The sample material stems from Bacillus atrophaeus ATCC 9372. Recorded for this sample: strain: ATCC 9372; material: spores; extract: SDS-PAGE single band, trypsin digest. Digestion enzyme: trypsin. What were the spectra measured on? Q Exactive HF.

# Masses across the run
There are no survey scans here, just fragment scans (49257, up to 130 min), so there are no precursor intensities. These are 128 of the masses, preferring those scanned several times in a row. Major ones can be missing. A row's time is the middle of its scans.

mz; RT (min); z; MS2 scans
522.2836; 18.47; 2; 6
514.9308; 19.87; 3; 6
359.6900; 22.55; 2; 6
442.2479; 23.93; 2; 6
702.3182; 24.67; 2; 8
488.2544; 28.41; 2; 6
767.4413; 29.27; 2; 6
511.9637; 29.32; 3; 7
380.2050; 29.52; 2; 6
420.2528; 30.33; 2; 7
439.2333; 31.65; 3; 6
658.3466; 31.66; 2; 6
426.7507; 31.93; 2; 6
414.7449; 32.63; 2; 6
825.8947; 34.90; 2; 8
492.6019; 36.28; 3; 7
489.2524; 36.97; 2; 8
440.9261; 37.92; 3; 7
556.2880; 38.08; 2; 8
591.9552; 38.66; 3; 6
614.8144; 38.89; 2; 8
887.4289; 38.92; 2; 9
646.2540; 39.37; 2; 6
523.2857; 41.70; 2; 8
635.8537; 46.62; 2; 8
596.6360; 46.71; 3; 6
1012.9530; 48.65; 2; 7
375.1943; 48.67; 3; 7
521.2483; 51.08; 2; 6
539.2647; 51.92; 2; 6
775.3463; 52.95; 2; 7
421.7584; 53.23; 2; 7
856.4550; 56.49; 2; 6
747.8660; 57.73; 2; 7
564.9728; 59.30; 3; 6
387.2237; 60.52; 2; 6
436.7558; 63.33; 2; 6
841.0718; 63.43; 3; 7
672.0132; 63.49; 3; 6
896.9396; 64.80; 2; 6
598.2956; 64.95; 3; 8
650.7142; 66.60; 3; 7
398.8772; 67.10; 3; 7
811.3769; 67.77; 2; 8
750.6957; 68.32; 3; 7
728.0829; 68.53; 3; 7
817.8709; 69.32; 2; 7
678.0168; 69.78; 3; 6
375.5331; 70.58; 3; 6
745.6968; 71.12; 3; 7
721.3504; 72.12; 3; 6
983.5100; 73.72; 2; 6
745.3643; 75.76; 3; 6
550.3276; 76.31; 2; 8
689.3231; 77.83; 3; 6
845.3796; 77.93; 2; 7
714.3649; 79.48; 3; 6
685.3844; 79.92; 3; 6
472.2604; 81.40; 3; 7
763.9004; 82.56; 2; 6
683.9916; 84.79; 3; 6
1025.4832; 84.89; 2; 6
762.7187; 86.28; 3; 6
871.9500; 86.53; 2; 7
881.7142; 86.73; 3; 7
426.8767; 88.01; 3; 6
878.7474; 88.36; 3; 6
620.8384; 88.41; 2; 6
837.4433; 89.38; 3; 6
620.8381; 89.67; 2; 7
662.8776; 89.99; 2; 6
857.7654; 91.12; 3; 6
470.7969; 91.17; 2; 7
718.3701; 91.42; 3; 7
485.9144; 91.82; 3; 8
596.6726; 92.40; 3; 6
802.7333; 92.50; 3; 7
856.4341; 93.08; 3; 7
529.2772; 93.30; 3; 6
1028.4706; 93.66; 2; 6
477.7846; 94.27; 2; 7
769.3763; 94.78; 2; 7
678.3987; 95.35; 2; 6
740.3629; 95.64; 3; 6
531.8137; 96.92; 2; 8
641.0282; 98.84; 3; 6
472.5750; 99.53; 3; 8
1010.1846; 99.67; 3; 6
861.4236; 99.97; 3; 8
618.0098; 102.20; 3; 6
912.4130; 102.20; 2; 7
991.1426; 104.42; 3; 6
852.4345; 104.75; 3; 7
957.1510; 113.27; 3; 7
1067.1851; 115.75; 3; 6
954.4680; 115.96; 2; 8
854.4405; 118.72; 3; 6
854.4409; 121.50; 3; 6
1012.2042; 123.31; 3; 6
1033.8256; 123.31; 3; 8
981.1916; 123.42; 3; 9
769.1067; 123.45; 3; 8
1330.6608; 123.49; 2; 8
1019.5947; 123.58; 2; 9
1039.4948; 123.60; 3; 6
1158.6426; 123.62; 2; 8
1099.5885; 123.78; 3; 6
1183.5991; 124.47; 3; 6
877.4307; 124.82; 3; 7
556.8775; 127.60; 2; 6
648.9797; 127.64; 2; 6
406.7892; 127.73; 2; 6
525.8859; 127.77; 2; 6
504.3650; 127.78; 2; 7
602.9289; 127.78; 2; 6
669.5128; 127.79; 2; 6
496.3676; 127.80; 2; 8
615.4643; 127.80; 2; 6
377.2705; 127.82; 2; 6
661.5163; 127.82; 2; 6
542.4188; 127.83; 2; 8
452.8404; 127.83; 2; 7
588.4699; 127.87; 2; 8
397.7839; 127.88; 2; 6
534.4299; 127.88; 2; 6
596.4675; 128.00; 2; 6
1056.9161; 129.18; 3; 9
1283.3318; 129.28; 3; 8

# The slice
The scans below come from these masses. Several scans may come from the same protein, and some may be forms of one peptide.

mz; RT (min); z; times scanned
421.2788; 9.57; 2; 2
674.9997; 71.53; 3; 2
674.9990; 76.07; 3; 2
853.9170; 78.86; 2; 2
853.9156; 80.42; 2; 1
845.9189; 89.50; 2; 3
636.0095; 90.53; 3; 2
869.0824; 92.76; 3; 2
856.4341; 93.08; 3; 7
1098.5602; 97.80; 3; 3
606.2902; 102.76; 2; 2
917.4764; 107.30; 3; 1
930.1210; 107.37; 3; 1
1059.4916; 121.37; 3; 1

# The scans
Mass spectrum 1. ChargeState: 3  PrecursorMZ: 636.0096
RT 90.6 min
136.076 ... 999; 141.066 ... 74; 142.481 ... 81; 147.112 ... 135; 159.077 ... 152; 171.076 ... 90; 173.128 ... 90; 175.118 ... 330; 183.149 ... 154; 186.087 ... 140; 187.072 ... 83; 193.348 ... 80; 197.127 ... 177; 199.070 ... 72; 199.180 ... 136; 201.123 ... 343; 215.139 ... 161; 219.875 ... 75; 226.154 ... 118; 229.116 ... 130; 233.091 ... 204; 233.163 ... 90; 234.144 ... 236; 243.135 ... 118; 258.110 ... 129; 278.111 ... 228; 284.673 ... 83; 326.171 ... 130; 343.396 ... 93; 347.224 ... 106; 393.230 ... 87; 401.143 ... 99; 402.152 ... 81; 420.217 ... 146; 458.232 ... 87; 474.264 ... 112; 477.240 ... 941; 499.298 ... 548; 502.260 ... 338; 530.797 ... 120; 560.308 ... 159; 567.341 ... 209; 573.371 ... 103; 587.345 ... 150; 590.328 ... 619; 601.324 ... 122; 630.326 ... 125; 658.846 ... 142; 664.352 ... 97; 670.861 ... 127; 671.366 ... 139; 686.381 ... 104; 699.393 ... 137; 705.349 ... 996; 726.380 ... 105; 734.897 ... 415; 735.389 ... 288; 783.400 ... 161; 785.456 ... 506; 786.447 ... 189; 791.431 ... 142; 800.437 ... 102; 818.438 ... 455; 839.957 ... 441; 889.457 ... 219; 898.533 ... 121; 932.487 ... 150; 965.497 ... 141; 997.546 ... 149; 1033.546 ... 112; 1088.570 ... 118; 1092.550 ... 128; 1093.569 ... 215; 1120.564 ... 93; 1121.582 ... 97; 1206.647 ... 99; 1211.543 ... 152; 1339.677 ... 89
Fragment matches: 175.118 y1 +R, 420.217 y4 +ASS, 477.240 y5 +G, 590.328 y6 +I, 705.349 y7 +D, 818.438 y8 +I, 965.497 y9 +F, 1339.677 y12 +KDM, 889.457 y16++, 226.154 b2 +KP, 567.341 b5 +VEI, 1088.570 b9, 601.324 b10++ +I, 658.846 b11++ +D, 800.437 y8-H2O, 734.897 b13-H2O++, 735.389 b13-NH3++, 630.326 precursor-NH3+++, 326.171 int. PVE
Best candidate: KPVEIKDMFIDIGASSR, probability 99%

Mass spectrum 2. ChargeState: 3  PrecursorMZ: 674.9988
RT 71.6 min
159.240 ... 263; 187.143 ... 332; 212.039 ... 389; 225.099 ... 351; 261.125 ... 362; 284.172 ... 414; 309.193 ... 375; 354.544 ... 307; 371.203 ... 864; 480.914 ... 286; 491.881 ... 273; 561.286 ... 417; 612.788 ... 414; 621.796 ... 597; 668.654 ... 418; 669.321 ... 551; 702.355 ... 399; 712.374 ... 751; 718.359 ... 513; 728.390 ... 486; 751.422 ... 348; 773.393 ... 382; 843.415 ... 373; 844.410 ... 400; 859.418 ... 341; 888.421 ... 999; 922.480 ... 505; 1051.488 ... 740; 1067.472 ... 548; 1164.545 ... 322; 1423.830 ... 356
Fragment matches: 284.172 y2 +HK, 371.203 y3 +S, 702.355 y6 +SMI, 773.393 y7 +A, 888.421 y8 +D, 1051.488 y9 +Y, 712.374 b7, 859.418 b8 +M[Oxidation], 669.321 precursor-NH3+++
Best candidate: MGKGPQIM[Oxidation]LYDASMISHK, probability 85%; else M[Oxidation]GKGPQIMLYDASMISHK, probability 5%
The fragments leave the site open.

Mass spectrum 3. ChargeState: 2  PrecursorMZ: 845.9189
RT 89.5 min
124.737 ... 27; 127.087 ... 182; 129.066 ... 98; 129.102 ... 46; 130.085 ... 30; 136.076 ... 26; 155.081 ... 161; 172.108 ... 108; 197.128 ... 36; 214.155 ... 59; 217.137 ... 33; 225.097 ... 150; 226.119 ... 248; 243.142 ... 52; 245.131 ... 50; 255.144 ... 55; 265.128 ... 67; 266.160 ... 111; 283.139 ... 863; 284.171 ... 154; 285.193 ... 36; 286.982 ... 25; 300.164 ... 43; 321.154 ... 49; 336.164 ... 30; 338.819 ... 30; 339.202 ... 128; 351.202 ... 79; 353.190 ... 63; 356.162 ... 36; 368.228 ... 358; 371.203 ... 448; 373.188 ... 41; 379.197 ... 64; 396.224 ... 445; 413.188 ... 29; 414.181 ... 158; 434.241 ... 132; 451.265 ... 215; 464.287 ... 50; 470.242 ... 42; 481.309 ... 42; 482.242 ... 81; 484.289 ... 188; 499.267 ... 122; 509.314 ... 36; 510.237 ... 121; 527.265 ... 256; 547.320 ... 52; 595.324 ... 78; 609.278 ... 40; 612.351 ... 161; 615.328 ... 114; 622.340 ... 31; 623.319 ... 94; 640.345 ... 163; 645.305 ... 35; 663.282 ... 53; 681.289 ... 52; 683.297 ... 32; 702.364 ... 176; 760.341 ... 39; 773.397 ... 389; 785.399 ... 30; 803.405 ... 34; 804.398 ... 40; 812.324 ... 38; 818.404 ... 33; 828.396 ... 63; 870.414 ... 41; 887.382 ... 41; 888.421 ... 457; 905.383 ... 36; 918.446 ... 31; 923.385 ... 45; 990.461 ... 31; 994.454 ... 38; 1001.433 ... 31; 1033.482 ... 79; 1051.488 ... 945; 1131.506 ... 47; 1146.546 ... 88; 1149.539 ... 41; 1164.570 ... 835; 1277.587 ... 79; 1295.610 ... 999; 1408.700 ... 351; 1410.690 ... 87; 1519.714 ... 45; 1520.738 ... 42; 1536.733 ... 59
Relative to scan 2, the neutral mass is about 332.15 Da lighter. Recurring here: that scan's y2, y3, y6, y7, y8 and y9. Moved by the same mass: scan 2's b8 to 527.265 (b5 here).
Fragment matches: 284.171 y2 +HK, 371.203 y3 +S, 484.289 y4 +I, 615.328 y5 +M, 702.364 y6 +S, 773.397 y7 +A, 888.421 y8 +D, 1051.488 y9 +Y, 1164.570 y10 +L, 1295.610 y11 +M, 1408.700 y12 +I, 155.081 b2 +GP, 283.139 b3 +Q, 396.224 b4 +I, 527.265 b5 +M, 640.345 b6 +L, 803.405 b7 +Y, 918.446 b8 +D, 129.102 y1-H2O, 130.085 y1-NH3, 266.160 y2-H2O, 353.190 y3-H2O, 870.414 y8-H2O, 1033.482 y9-H2O, 1277.587 y11-H2O, 1519.714 y13-NH3, 265.128 b3-H2O, 379.197 b4-NH3, 510.237 b5-NH3, 622.340 b6-H2O, 623.319 b6-NH3, 785.399 b7-H2O, 127.087 a2, 255.144 a3, 368.228 a4, 499.267 a5, 612.351 a6, 217.137 int. IM-CO, 225.097 int. SH, 226.119 int. PQ, 245.131 int. IM, 339.202 int. PQI, 373.188 int. QIM, 470.242 int. PQIM, 136.076 Imm-Y
Best candidate: GPQIMLYDASMISHK, probability 99%

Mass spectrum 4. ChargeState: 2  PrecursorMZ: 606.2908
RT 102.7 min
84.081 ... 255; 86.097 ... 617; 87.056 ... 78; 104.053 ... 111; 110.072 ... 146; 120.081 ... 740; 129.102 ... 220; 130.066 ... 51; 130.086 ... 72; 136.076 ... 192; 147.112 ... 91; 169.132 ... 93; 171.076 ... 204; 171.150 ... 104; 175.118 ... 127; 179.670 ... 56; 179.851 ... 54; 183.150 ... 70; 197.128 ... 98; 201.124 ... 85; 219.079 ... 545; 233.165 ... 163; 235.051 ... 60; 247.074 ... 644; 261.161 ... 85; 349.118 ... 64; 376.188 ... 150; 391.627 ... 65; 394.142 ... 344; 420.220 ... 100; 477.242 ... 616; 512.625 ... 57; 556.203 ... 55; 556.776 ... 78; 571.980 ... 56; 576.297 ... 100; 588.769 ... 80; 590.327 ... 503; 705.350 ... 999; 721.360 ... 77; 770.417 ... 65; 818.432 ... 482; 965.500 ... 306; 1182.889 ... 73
Against scan 1, this peptide measures about 694.44 Da lighter. Recurring here: scan 1's y1, y4, y5, y6, y7, y8 and y9.
Fragment matches: 175.118 y1 +R, 420.220 y4 +ASS, 477.242 y5 +G, 590.327 y6 +I, 705.350 y7 +D, 818.432 y8 +I, 965.500 y9 +F, 247.074 b2 +DM, 394.142 b3 +F, 219.079 a2, 233.165 int. FI-CO, 261.161 int. FI, 376.188 int. FID, 86.097 Imm-L/I, 104.053 Imm-M, 120.081 Imm-F
Best candidate: DMFIDIGASSR, probability 99%

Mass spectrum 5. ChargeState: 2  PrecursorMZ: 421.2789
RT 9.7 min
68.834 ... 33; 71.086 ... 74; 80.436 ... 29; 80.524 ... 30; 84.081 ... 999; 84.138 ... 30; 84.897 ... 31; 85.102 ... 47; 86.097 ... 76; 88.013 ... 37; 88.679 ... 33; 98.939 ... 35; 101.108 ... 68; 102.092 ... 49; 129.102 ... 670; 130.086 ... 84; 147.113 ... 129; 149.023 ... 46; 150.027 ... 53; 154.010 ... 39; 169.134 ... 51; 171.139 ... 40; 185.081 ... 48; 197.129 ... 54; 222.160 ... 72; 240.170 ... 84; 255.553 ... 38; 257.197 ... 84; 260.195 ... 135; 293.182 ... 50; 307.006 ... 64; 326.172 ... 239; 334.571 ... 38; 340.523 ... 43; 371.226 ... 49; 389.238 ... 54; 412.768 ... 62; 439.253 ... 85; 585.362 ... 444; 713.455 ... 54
Fragment matches: 147.113 y1 +K, 260.195 y2 +I, 389.238 y3 +E, 585.362 y5 +PV, 293.182 y5++, 713.455 y6 +K, 257.197 b2 +KK, 129.102 y1-H2O, 130.086 y1-NH3, 371.226 y3-H2O, 240.170 b2-NH3, 101.108 a1, 412.768 precursor-NH3++, 326.172 int. PVE, 439.253 int. PVEI, 84.081 Imm-K-NH3, 86.097 Imm-L/I
Best candidate: KKPVEIK, probability 99%

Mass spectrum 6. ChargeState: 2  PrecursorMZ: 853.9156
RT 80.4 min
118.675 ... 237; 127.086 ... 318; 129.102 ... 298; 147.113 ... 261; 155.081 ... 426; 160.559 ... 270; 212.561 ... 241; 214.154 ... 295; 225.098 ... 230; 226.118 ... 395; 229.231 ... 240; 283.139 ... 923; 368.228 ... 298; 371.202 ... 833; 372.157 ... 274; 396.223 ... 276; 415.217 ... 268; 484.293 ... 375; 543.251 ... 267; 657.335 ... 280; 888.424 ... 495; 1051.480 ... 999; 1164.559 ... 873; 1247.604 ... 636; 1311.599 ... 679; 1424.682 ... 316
Compared with scan 3, the neutral mass is about 15.99 Da heavier. The peaks in common include scan 3's b2, b3, b4, y3, y4, y8, y9 and y10. Moved by the same mass: scan 3's b5 to 543.251, y11 to 1311.599, y12 to 1424.682.
Fragment matches: 147.113 y1 +K, 371.202 y3 +SH, 484.293 y4 +I, 888.424 y8, 1051.480 y9 +Y, 1164.559 y10 +L, 1311.599 y11 +M[Oxidation], 1424.682 y12 +I, 155.081 b2 +GP, 283.139 b3 +Q, 396.223 b4 +I, 543.251 b5 +M[Oxidation], 129.102 y1-H2O, 1247.604 y11-CH4SO, 127.086 a2, 368.228 a4, 225.098 int. SH, 226.118 int. PQ
Best candidate: GPQIM[Oxidation]LYDASMISHK, probability 99%

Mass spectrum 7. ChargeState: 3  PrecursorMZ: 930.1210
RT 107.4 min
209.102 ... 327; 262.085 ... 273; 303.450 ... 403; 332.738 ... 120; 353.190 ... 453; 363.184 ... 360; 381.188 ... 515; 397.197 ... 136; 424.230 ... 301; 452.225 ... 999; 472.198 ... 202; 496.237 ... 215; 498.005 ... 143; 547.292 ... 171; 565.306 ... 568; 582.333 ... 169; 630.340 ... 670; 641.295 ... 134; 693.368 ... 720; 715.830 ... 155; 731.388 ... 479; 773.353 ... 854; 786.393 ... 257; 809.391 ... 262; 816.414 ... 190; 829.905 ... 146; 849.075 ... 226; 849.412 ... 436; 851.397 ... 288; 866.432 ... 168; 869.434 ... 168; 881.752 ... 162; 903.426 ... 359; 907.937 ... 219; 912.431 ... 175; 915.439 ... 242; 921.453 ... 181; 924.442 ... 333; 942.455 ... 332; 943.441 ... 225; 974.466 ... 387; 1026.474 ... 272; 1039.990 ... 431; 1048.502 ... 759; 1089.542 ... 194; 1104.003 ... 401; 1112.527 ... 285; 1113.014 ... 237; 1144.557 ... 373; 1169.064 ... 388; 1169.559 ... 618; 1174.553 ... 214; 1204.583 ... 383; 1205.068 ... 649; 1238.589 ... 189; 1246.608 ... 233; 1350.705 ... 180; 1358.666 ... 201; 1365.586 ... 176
Fragment matches: 363.184 y3 +SEK, 630.340 y6 +PGI, 731.388 y7 +T, 903.426 y9 +GD, 974.466 y10 +A, 1358.666 y14, 1048.502 y21++, 1112.527 y22++ +Q, 1169.064 y23++ +I, 1204.583 y24++ +A, 849.075 y25+++ +H, 381.188 b4, 452.225 b5 +A, 565.306 b6 +I, 693.368 b7 +Q, 472.198 b9++ +PD[Cation:Ca], 715.830 b14++, 773.353 b15++ +D, 851.397 b17++ +VG, 907.937 b18++ +I, 1039.990 y21-NH3++, 1104.003 y22-NH3++, 547.292 b6-H2O, 1205.068 b25-NH3++, 353.190 a4, 424.230 a5, 924.442 precursor-NH3+++, 209.102 int. AH, 849.412 y25+++ isotope, 1169.559 y23++ isotope
Best candidate: TAAHAIQPDIAFGVDVGIAGDTPGISEK plus a calcium ion in place of two protons (+37.947 Da), site not determined, probability 40%

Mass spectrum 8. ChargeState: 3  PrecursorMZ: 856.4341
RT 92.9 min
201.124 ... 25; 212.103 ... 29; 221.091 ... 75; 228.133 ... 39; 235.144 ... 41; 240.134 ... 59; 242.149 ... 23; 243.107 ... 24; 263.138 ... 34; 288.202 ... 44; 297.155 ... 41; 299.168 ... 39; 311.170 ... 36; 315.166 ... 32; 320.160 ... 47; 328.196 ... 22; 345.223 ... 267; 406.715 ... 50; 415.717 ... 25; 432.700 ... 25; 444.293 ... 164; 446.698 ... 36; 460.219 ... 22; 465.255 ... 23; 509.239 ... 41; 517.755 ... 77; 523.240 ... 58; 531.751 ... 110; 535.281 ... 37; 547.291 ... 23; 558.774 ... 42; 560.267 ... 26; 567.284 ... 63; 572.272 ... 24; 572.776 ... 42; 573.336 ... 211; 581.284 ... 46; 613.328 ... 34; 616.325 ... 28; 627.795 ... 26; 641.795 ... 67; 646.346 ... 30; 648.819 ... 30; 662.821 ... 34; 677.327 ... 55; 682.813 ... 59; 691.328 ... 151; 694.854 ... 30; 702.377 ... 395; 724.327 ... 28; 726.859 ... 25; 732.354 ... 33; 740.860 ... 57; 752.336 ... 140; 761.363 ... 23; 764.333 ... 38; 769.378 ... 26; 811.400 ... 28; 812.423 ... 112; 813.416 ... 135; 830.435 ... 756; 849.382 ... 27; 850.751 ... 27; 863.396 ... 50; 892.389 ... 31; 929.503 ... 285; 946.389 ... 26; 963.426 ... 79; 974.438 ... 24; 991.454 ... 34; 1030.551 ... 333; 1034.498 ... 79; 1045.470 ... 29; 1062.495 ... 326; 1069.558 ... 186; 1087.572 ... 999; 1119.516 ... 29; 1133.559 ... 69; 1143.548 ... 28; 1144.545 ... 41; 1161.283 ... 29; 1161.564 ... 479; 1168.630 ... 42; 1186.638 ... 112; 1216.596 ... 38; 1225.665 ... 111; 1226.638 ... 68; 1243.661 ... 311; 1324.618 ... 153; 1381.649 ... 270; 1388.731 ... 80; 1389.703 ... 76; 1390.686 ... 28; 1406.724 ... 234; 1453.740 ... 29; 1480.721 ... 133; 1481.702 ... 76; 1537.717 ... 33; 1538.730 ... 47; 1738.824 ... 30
Fragment matches: 288.202 y2 +LR, 345.223 y3 +G, 444.293 y4 +V, 573.336 y5 +E, 702.377 y6 +E, 830.435 y7 +Q, 415.717 y7++, 929.503 y8 +V, 465.255 y8++, 1030.551 y9 +T, 1087.572 y10 +G, 1186.638 y11 +V, 1243.661 y12 +G, 1406.724 y13 +Y, 299.168 b3 +GLQ, 752.336 b7, 849.382 b8 +P, 963.426 b9 +N, 1062.495 b10 +V, 531.751 b10++, 1161.564 b11 +V, 581.284 b11++, 1324.618 b12 +Y, 662.821 b12++, 1381.649 b13 +G, 691.328 b13++, 1480.721 b14 +V, 740.860 b14++, 769.378 b15++ +G, 328.196 y3-NH3, 812.423 y7-H2O, 813.416 y7-NH3, 406.715 y7-H2O++, 1069.558 y10-H2O, 535.281 y10-H2O++, 1168.630 y11-H2O, 1226.638 y12-NH3, 613.328 y12-H2O++, 1389.703 y13-NH3, 694.854 y13-H2O++, 1045.470 b10-NH3, 523.240 b10-NH3++, 1143.548 b11-H2O, 1144.545 b11-NH3, 572.776 b11-NH3++, 682.813 b13-NH3++, 732.354 b14-NH3++, 1034.498 a10, 850.751 precursor-NH3+++, 201.124 int. TV, 212.103 int. PN, 221.091 int. YG, 228.133 int. VQ, 235.144 int. VY-CO, 242.149 int. LQ, 243.107 int. QN, 263.138 int. VY, 311.170 int. PNV, 315.166 int. GVGT, 320.160 int. VYG
Best candidate: GLQNSDHPNVVYGVGTVQEEVGLR, probability 99%

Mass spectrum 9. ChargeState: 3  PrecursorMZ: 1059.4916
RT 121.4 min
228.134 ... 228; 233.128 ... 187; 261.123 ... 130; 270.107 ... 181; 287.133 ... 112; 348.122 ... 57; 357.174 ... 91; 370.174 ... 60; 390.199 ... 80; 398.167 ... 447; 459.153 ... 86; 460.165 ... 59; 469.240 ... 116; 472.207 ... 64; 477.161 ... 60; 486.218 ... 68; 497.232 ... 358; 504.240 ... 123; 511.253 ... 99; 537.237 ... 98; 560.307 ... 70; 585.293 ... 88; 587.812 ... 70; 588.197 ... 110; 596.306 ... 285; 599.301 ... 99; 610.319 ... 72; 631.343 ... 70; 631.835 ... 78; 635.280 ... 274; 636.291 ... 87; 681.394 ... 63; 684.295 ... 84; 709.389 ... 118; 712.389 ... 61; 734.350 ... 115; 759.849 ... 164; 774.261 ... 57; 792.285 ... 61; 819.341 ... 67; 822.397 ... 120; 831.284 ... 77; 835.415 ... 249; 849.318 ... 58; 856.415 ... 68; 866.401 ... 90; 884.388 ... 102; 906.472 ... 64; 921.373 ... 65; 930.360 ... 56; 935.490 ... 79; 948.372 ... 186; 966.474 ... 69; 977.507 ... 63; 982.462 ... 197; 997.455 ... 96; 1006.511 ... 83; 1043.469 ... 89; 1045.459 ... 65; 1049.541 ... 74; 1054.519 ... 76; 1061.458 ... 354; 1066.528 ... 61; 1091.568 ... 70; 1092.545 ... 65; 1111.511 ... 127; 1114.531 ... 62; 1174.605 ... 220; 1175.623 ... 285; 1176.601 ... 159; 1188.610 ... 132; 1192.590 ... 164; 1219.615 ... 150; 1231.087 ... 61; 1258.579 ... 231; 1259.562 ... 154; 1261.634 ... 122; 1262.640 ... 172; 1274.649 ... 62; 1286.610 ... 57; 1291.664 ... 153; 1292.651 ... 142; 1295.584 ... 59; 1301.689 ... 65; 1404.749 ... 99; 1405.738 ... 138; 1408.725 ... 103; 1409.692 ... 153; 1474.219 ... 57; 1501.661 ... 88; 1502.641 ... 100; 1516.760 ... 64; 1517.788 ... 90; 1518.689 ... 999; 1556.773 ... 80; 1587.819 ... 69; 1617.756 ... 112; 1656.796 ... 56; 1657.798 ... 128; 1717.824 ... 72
Fragment matches: 390.199 y3 +NEK, 504.240 y4 +N, 635.280 y5 +M, 734.350 y6 +V, 982.462 y8 +FT, 1111.511 y9 +E, 1258.579 y10 +F, 1518.689 y12 +PY, 759.849 y12++, 1617.756 y13 +V, 477.161 b4, 792.285 b6 +EW, 849.318 b7 +G, 948.372 b8 +V, 1061.458 b9 +L, 1501.661 y12-NH3, 459.153 b4-H2O, 588.197 b5-H2O, 831.284 b7-H2O, 930.360 b8-H2O, 997.455 b9-CH4SO, 270.107 int. PGD, 348.122 int. EAM[Oxidation], 398.167 int. PGDQ, 497.232 int. PGDQV, 537.237 int. PYFE, 596.306 int. PGDQVV
Best candidate: EEAM[Oxidation]EWGVLPGDQVVPYFEFTVMNNEK picked at isotope +2, probability 95%

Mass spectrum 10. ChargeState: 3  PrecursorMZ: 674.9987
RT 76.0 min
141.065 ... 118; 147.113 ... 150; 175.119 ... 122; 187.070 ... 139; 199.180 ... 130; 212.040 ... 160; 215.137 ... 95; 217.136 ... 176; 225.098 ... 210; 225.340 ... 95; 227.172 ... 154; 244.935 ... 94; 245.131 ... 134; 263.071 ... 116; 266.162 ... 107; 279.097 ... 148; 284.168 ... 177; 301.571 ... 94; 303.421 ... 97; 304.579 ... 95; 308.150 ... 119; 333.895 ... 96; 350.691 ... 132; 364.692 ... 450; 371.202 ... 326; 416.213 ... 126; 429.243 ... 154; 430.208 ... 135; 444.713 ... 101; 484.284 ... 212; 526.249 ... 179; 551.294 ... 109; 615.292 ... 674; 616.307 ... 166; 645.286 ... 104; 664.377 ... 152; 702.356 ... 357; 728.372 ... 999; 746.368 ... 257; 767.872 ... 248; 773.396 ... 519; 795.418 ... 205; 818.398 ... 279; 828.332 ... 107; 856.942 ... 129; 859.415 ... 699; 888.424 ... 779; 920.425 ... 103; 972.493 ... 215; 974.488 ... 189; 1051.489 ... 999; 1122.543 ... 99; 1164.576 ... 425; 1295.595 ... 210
The same precursor as scan 2, but 4 min later. A modification may sit on another residue here, which would move the fragments between the two sites. Recurring here: that scan's b8, y2, y3, y6, y7, y8 and y9.
Fragment matches: 147.113 y1 +K, 284.168 y2 +H, 371.202 y3 +S, 484.284 y4 +I, 702.356 y6 +SM, 773.396 y7 +A, 888.424 y8 +D, 444.713 y8++, 1051.489 y9 +Y, 526.249 y9++, 1164.576 y10 +L, 1295.595 y11 +M, 615.292 b6, 308.150 b6++, 728.372 b7 +I, 364.692 b7++, 859.415 b8 +M, 430.208 b8++, 972.493 b9 +L, 266.162 y2-H2O, 141.065 b2-CH4SO, 551.294 b6-CH4SO, 664.377 b7-CH4SO, 795.418 b8-CH4SO, 818.398 b15-NH3++, 187.070 int. DA, 217.136 int. IM-CO, 225.098 int. SH, 245.131 int. IM, 279.097 int. YD
Best candidate: M[Oxidation]GKGPQIMLYDASMISHK, probability 99%

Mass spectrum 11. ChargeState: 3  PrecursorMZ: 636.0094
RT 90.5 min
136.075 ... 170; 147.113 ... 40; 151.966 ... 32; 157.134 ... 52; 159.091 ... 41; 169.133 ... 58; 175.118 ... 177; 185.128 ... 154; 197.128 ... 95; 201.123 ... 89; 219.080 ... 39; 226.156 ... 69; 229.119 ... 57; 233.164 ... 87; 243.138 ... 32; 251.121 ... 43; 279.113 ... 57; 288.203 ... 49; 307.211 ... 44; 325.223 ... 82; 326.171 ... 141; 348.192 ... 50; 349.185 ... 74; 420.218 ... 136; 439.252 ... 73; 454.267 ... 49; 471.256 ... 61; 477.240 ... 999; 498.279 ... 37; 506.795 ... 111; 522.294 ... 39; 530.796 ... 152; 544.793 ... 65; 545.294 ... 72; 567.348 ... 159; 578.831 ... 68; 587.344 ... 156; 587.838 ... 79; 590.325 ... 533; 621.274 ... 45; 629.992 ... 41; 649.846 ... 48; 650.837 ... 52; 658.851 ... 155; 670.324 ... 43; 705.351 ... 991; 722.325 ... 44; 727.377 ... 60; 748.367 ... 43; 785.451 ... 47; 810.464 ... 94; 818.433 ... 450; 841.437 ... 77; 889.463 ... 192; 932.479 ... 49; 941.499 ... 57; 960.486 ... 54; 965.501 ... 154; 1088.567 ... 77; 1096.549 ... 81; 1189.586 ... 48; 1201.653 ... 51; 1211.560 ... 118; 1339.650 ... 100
The same precursor as scan 1 and at about the same time. Shared peaks include that scan's y4, y5, y6, y7, y8, y9, y12 and y16++.
Fragment matches: 175.118 y1 +R, 349.185 y3 +SS, 420.218 y4 +A, 477.240 y5 +G, 590.325 y6 +I, 705.351 y7 +D, 818.433 y8 +I, 965.501 y9 +F, 1096.549 y10 +M, 1211.560 y11 +D, 1339.650 y12 +K, 889.463 y16++, 226.156 b2 +KP, 325.223 b3 +V, 454.267 b4 +E, 567.348 b5 +I, 810.464 b7 +KD, 941.499 b8 +M, 471.256 b8++, 1088.567 b9 +F, 544.793 b9++, 1201.653 b10 +I, 658.851 b11++ +D, 307.211 b3-H2O, 649.846 b11-H2O++, 169.133 int. PV-CO, 197.128 int. PV, 201.123 int. VE-CO, 229.119 int. VE, 251.121 int. MF-CO, 279.113 int. MF, 326.171 int. PVE, 439.252 int. PVEI, 545.294 b9++ isotope
Best candidate: KPVEIKDMFIDIGASSR, probability 99%

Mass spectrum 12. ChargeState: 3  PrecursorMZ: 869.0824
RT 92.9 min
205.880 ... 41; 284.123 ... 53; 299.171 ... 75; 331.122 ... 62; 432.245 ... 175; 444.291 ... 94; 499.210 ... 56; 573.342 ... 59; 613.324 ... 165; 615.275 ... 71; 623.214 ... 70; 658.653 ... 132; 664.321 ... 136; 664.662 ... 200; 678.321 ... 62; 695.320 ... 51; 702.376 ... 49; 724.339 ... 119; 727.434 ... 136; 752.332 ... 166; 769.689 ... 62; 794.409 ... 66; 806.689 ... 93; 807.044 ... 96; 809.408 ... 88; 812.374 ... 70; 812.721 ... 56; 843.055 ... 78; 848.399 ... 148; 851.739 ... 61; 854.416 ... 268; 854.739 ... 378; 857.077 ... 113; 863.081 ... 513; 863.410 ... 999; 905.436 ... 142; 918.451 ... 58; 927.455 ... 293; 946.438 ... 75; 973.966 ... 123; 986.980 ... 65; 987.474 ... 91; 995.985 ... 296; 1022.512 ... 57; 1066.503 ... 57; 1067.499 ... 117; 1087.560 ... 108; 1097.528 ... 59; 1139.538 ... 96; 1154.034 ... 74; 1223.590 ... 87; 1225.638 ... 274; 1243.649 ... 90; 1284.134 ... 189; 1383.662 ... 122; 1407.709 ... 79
Fragment matches: -
Best candidate: none found

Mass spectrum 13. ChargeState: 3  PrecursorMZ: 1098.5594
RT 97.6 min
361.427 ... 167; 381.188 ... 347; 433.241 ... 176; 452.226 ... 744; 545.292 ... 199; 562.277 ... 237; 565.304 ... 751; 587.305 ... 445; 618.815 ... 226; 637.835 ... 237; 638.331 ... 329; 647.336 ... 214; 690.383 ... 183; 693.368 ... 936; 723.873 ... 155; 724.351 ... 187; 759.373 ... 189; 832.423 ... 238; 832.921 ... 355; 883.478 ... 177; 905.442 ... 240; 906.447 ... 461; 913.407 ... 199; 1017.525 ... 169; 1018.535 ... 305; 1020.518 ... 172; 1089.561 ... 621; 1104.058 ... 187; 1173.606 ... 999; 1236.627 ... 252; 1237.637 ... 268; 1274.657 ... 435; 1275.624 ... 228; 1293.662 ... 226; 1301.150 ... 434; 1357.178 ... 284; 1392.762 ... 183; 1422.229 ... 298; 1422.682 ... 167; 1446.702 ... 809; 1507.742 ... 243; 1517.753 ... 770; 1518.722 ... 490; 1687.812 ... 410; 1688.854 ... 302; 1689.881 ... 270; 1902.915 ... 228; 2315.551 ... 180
Fragment matches: 433.241 y4, 562.277 y5 +E, 690.383 y6 +K, 906.447 y8 +SE, 1173.606 y11 +PGI, 587.305 y11++, 1274.657 y12 +T, 637.835 y12++, 1446.702 y14 +GD, 1517.753 y15 +A, 759.373 y15++, 1301.150 y26++, 381.188 b4, 452.226 b5 +A, 565.304 b6 +I, 693.368 b7 +Q, 905.442 b9 +PD, 1018.535 b10 +I, 1089.561 b11 +A, 545.292 b11++, 1236.627 b12 +F, 618.815 b12++, 1293.662 b13 +G, 647.336 b13++, 1507.742 b15 +VD, 832.423 b17++ +VG, 1020.518 y21-H2O++, 1275.624 b13-H2O, 638.331 b13-H2O++, 1422.229 b29-H2O++, 1422.682 b29-NH3++, 832.921 b17++ isotope, 1237.637 b12 isotope
Best candidate: TAAHAIQPDIAFGVDVGIAGDTPGISEKEAQSK, probability 99%

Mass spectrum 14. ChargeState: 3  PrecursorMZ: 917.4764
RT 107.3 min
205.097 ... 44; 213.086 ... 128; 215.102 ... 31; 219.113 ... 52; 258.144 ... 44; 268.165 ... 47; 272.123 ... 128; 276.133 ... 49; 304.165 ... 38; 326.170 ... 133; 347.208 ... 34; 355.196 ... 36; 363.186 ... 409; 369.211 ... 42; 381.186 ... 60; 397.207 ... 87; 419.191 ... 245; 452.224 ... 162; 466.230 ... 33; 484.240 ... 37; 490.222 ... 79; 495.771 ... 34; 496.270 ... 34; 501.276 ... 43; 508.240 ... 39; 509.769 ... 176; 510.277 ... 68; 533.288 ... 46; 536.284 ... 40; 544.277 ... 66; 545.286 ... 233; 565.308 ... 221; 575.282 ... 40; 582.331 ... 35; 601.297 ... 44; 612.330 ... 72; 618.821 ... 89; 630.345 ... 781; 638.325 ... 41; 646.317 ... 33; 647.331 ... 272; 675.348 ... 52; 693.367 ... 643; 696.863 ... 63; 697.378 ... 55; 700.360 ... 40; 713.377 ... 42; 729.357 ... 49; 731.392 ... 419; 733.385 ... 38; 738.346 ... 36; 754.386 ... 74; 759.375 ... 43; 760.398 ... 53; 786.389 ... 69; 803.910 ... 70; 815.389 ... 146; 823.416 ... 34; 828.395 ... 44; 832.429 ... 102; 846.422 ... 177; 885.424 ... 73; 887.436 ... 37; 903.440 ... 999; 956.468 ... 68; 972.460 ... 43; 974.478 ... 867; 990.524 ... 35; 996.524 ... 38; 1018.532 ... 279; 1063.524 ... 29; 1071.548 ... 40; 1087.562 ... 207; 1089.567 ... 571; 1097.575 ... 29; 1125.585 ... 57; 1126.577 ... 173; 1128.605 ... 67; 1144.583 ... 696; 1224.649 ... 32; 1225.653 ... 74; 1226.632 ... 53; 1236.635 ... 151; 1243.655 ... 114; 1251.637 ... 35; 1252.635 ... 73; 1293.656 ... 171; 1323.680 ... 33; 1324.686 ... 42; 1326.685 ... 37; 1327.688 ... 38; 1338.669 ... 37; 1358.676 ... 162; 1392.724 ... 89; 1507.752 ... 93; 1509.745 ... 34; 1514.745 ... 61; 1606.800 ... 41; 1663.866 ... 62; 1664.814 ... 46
Relative to scan 13, the neutral mass is about 543.25 Da lighter. Shared peaks include that scan's b11, b11++, b12, b12++, b13, b13++, b15 and b17++. Moved by the same mass: scan 13's y11 to 630.345 (y6 here), y12 to 731.392 (y7 here), y14 to 903.440 (y9 here).
Fragment matches: 363.186 y3 +SEK, 533.288 y5 +GI, 630.345 y6 +P, 731.392 y7 +T, 846.422 y8 +D, 903.440 y9 +G, 974.478 y10 +A, 1087.562 y11 +I, 1144.583 y12 +G, 1243.655 y13 +V, 1358.676 y14 +D, 381.186 b4, 452.224 b5 +A, 565.308 b6 +I, 693.367 b7 +Q, 1018.532 b10 +PDI, 509.769 b10++, 1089.567 b11 +A, 545.286 b11++, 1236.635 b12 +F, 618.821 b12++, 1293.656 b13 +G, 647.331 b13++, 1392.724 b14 +V, 696.863 b14++, 1507.752 b15 +D, 754.386 b15++, 803.910 b16++ +V, 832.429 b17++ +G, 258.144 y2-H2O, 612.330 y6-H2O, 713.377 y7-H2O, 885.424 y9-H2O, 956.468 y10-H2O, 1126.577 y12-H2O, 1226.632 y13-NH3, 887.436 b9-H2O, 1071.548 b11-H2O, 536.284 b11-H2O++, 638.325 b13-H2O++, 823.416 b17-H2O++, 205.097 int. FG, 213.086 int. PD, 215.102 int. VD, 219.113 int. AF, 268.165 int. PGI, 272.123 int. GVD, 276.133 int. AFG, 304.165 int. FGV, 326.170 int. PDI, 355.196 int. PGIS, 369.211 int. TPGI, 397.207 int. PDIA, 419.191 int. FGVD, 484.240 int. PGISE, 544.277 int. PDIAF, 601.297 int. PDIAFG
Best candidate: TAAHAIQPDIAFGVDVGIAGDTPGISEK, probability 90%

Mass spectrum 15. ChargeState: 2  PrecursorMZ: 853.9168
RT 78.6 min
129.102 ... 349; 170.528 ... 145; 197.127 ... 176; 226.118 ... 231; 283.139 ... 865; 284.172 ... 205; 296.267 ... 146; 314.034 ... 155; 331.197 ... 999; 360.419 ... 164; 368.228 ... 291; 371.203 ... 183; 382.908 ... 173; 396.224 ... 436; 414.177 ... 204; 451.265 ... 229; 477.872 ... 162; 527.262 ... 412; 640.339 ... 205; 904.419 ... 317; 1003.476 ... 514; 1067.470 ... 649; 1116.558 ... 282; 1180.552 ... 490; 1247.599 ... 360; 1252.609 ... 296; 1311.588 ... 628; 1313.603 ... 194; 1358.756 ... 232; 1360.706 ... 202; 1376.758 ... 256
Same precursor as scan 6, but 2 min earlier. A modification may sit on another residue here, which would move the fragments between the two sites. Shared peaks include scan 6's b3, b4, y3 and y11.
Fragment matches: 284.172 y2 +HK, 371.203 y3 +S, 904.419 y8, 1067.470 y9 +Y, 1180.552 y10 +L, 1311.588 y11 +M, 283.139 b3 +GPQ, 396.224 b4 +I, 527.262 b5 +M, 640.339 b6 +L, 129.102 y1-H2O, 1003.476 y9-CH4SO, 1116.558 y10-CH4SO, 1247.599 y11-CH4SO, 368.228 a4, 226.118 int. PQ
Best candidate: GPQIMLYDASM[Oxidation]ISHK, probability 99%

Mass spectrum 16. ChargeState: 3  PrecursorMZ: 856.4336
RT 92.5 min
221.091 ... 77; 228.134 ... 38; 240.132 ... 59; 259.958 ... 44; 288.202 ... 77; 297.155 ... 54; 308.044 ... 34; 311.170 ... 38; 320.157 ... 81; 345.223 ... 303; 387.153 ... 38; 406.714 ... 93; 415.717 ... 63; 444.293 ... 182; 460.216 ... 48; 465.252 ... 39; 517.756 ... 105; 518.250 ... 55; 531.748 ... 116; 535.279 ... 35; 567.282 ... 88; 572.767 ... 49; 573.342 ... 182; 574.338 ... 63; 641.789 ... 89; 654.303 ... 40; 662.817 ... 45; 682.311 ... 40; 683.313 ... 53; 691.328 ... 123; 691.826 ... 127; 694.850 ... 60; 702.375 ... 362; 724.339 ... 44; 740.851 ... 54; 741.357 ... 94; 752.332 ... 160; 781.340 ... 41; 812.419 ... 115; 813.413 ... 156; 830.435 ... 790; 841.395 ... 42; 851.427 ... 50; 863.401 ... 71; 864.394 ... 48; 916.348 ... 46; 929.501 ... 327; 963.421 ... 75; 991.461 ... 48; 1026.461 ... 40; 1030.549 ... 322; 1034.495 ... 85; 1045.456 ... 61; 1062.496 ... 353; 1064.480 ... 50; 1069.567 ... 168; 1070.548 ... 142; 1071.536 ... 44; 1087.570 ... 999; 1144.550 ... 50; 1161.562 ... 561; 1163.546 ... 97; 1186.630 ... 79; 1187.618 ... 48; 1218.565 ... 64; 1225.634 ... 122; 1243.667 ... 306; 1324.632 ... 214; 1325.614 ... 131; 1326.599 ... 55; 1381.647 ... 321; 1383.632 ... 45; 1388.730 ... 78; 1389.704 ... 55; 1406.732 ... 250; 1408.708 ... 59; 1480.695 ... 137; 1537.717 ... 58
The same precursor as scan 8 and at about the same time. Shared peaks include scan 8's y7++, y8, y8++, y9, y10, y11, y12 and y13.
Fragment matches: 288.202 y2 +LR, 345.223 y3 +G, 444.293 y4 +V, 573.342 y5 +E, 702.375 y6 +E, 830.435 y7 +Q, 415.717 y7++, 929.501 y8 +V, 465.252 y8++, 1030.549 y9 +T, 1087.570 y10 +G, 1186.630 y11 +V, 1243.667 y12 +G, 1406.732 y13 +Y, 752.332 b7, 963.421 b9 +PN, 1062.496 b10 +V, 531.748 b10++, 1161.562 b11 +V, 1324.632 b12 +Y, 662.817 b12++, 1381.647 b13 +G, 691.328 b13++, 1480.695 b14 +V, 740.851 b14++, 1537.717 b15 +G, 812.419 y7-H2O, 813.413 y7-NH3, 406.714 y7-H2O++, 1069.567 y10-H2O, 1070.548 y10-NH3, 535.279 y10-H2O++, 1225.634 y12-H2O, 1388.730 y13-H2O, 1389.704 y13-NH3, 694.850 y13-H2O++, 851.427 y16-NH3++, 1045.456 b10-NH3, 1144.550 b11-NH3, 572.767 b11-NH3++, 654.303 b12-NH3++, 682.311 b13-H2O++, 724.339 a7, 1034.495 a10, 221.091 int. YG, 228.134 int. VQ, 311.170 int. PNV, 320.157 int. VYG, 691.826 b13++ isotope, 741.357 b14++ isotope
Best candidate: GLQNSDHPNVVYGVGTVQEEVGLR, probability 99%

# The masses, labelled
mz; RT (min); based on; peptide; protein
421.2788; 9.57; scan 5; KKPVEIK; YsdC (A0ABN3ZCD1)
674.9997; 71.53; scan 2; MGKGPQIM[Oxidation]LYDASMISHK (site uncertain); YsdC (A0ABN3ZCD1)
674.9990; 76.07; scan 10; M[Oxidation]GKGPQIMLYDASMISHK; YsdC (A0ABN3ZCD1)
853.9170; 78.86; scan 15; GPQIMLYDASM[Oxidation]ISHK; YsdC (A0ABN3ZCD1)
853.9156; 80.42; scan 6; GPQIM[Oxidation]LYDASMISHK; YsdC (A0ABN3ZCD1)
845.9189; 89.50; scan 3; GPQIMLYDASMISHK; YsdC (A0ABN3ZCD1)
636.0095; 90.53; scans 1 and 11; KPVEIKDMFIDIGASSR; YsdC (A0ABN3ZCD1)
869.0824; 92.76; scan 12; not assigned; -
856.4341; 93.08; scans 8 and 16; GLQNSDHPNVVYGVGTVQEEVGLR; YsdC (A0ABN3ZCD1)
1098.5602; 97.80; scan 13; TAAHAIQPDIAFGVDVGIAGDTPGISEKEAQSK; YsdC (A0ABN3ZCD1)
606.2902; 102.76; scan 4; DMFIDIGASSR; YsdC (A0ABN3ZCD1)
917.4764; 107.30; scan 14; TAAHAIQPDIAFGVDVGIAGDTPGISEK; YsdC (A0ABN3ZCD1)
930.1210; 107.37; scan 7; TAAHAIQPDIAFGVDVGIAGDTPGISEK with a calcium ion in place of two protons (+37.947 Da) (unlocalised) (only a guess); YsdC (A0ABN3ZCD1), if the peptide is right
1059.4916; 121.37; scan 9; EEAM[Oxidation]EWGVLPGDQVVPYFEFTVMNNEK picked at isotope +2; YsdC (A0ABN3ZCD1)

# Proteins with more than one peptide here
- Scans 1, 2, 3, 4, 5, 6, 8, 9, 10, 11, 13, 14, 15 and 16: 9 peptides of YsdC (BATR1942_12190, A0ABN3ZCD1). These scans cover residues 130-174, 196-219 and 223-273 of its 361 residues. Scan 7 may belong here too.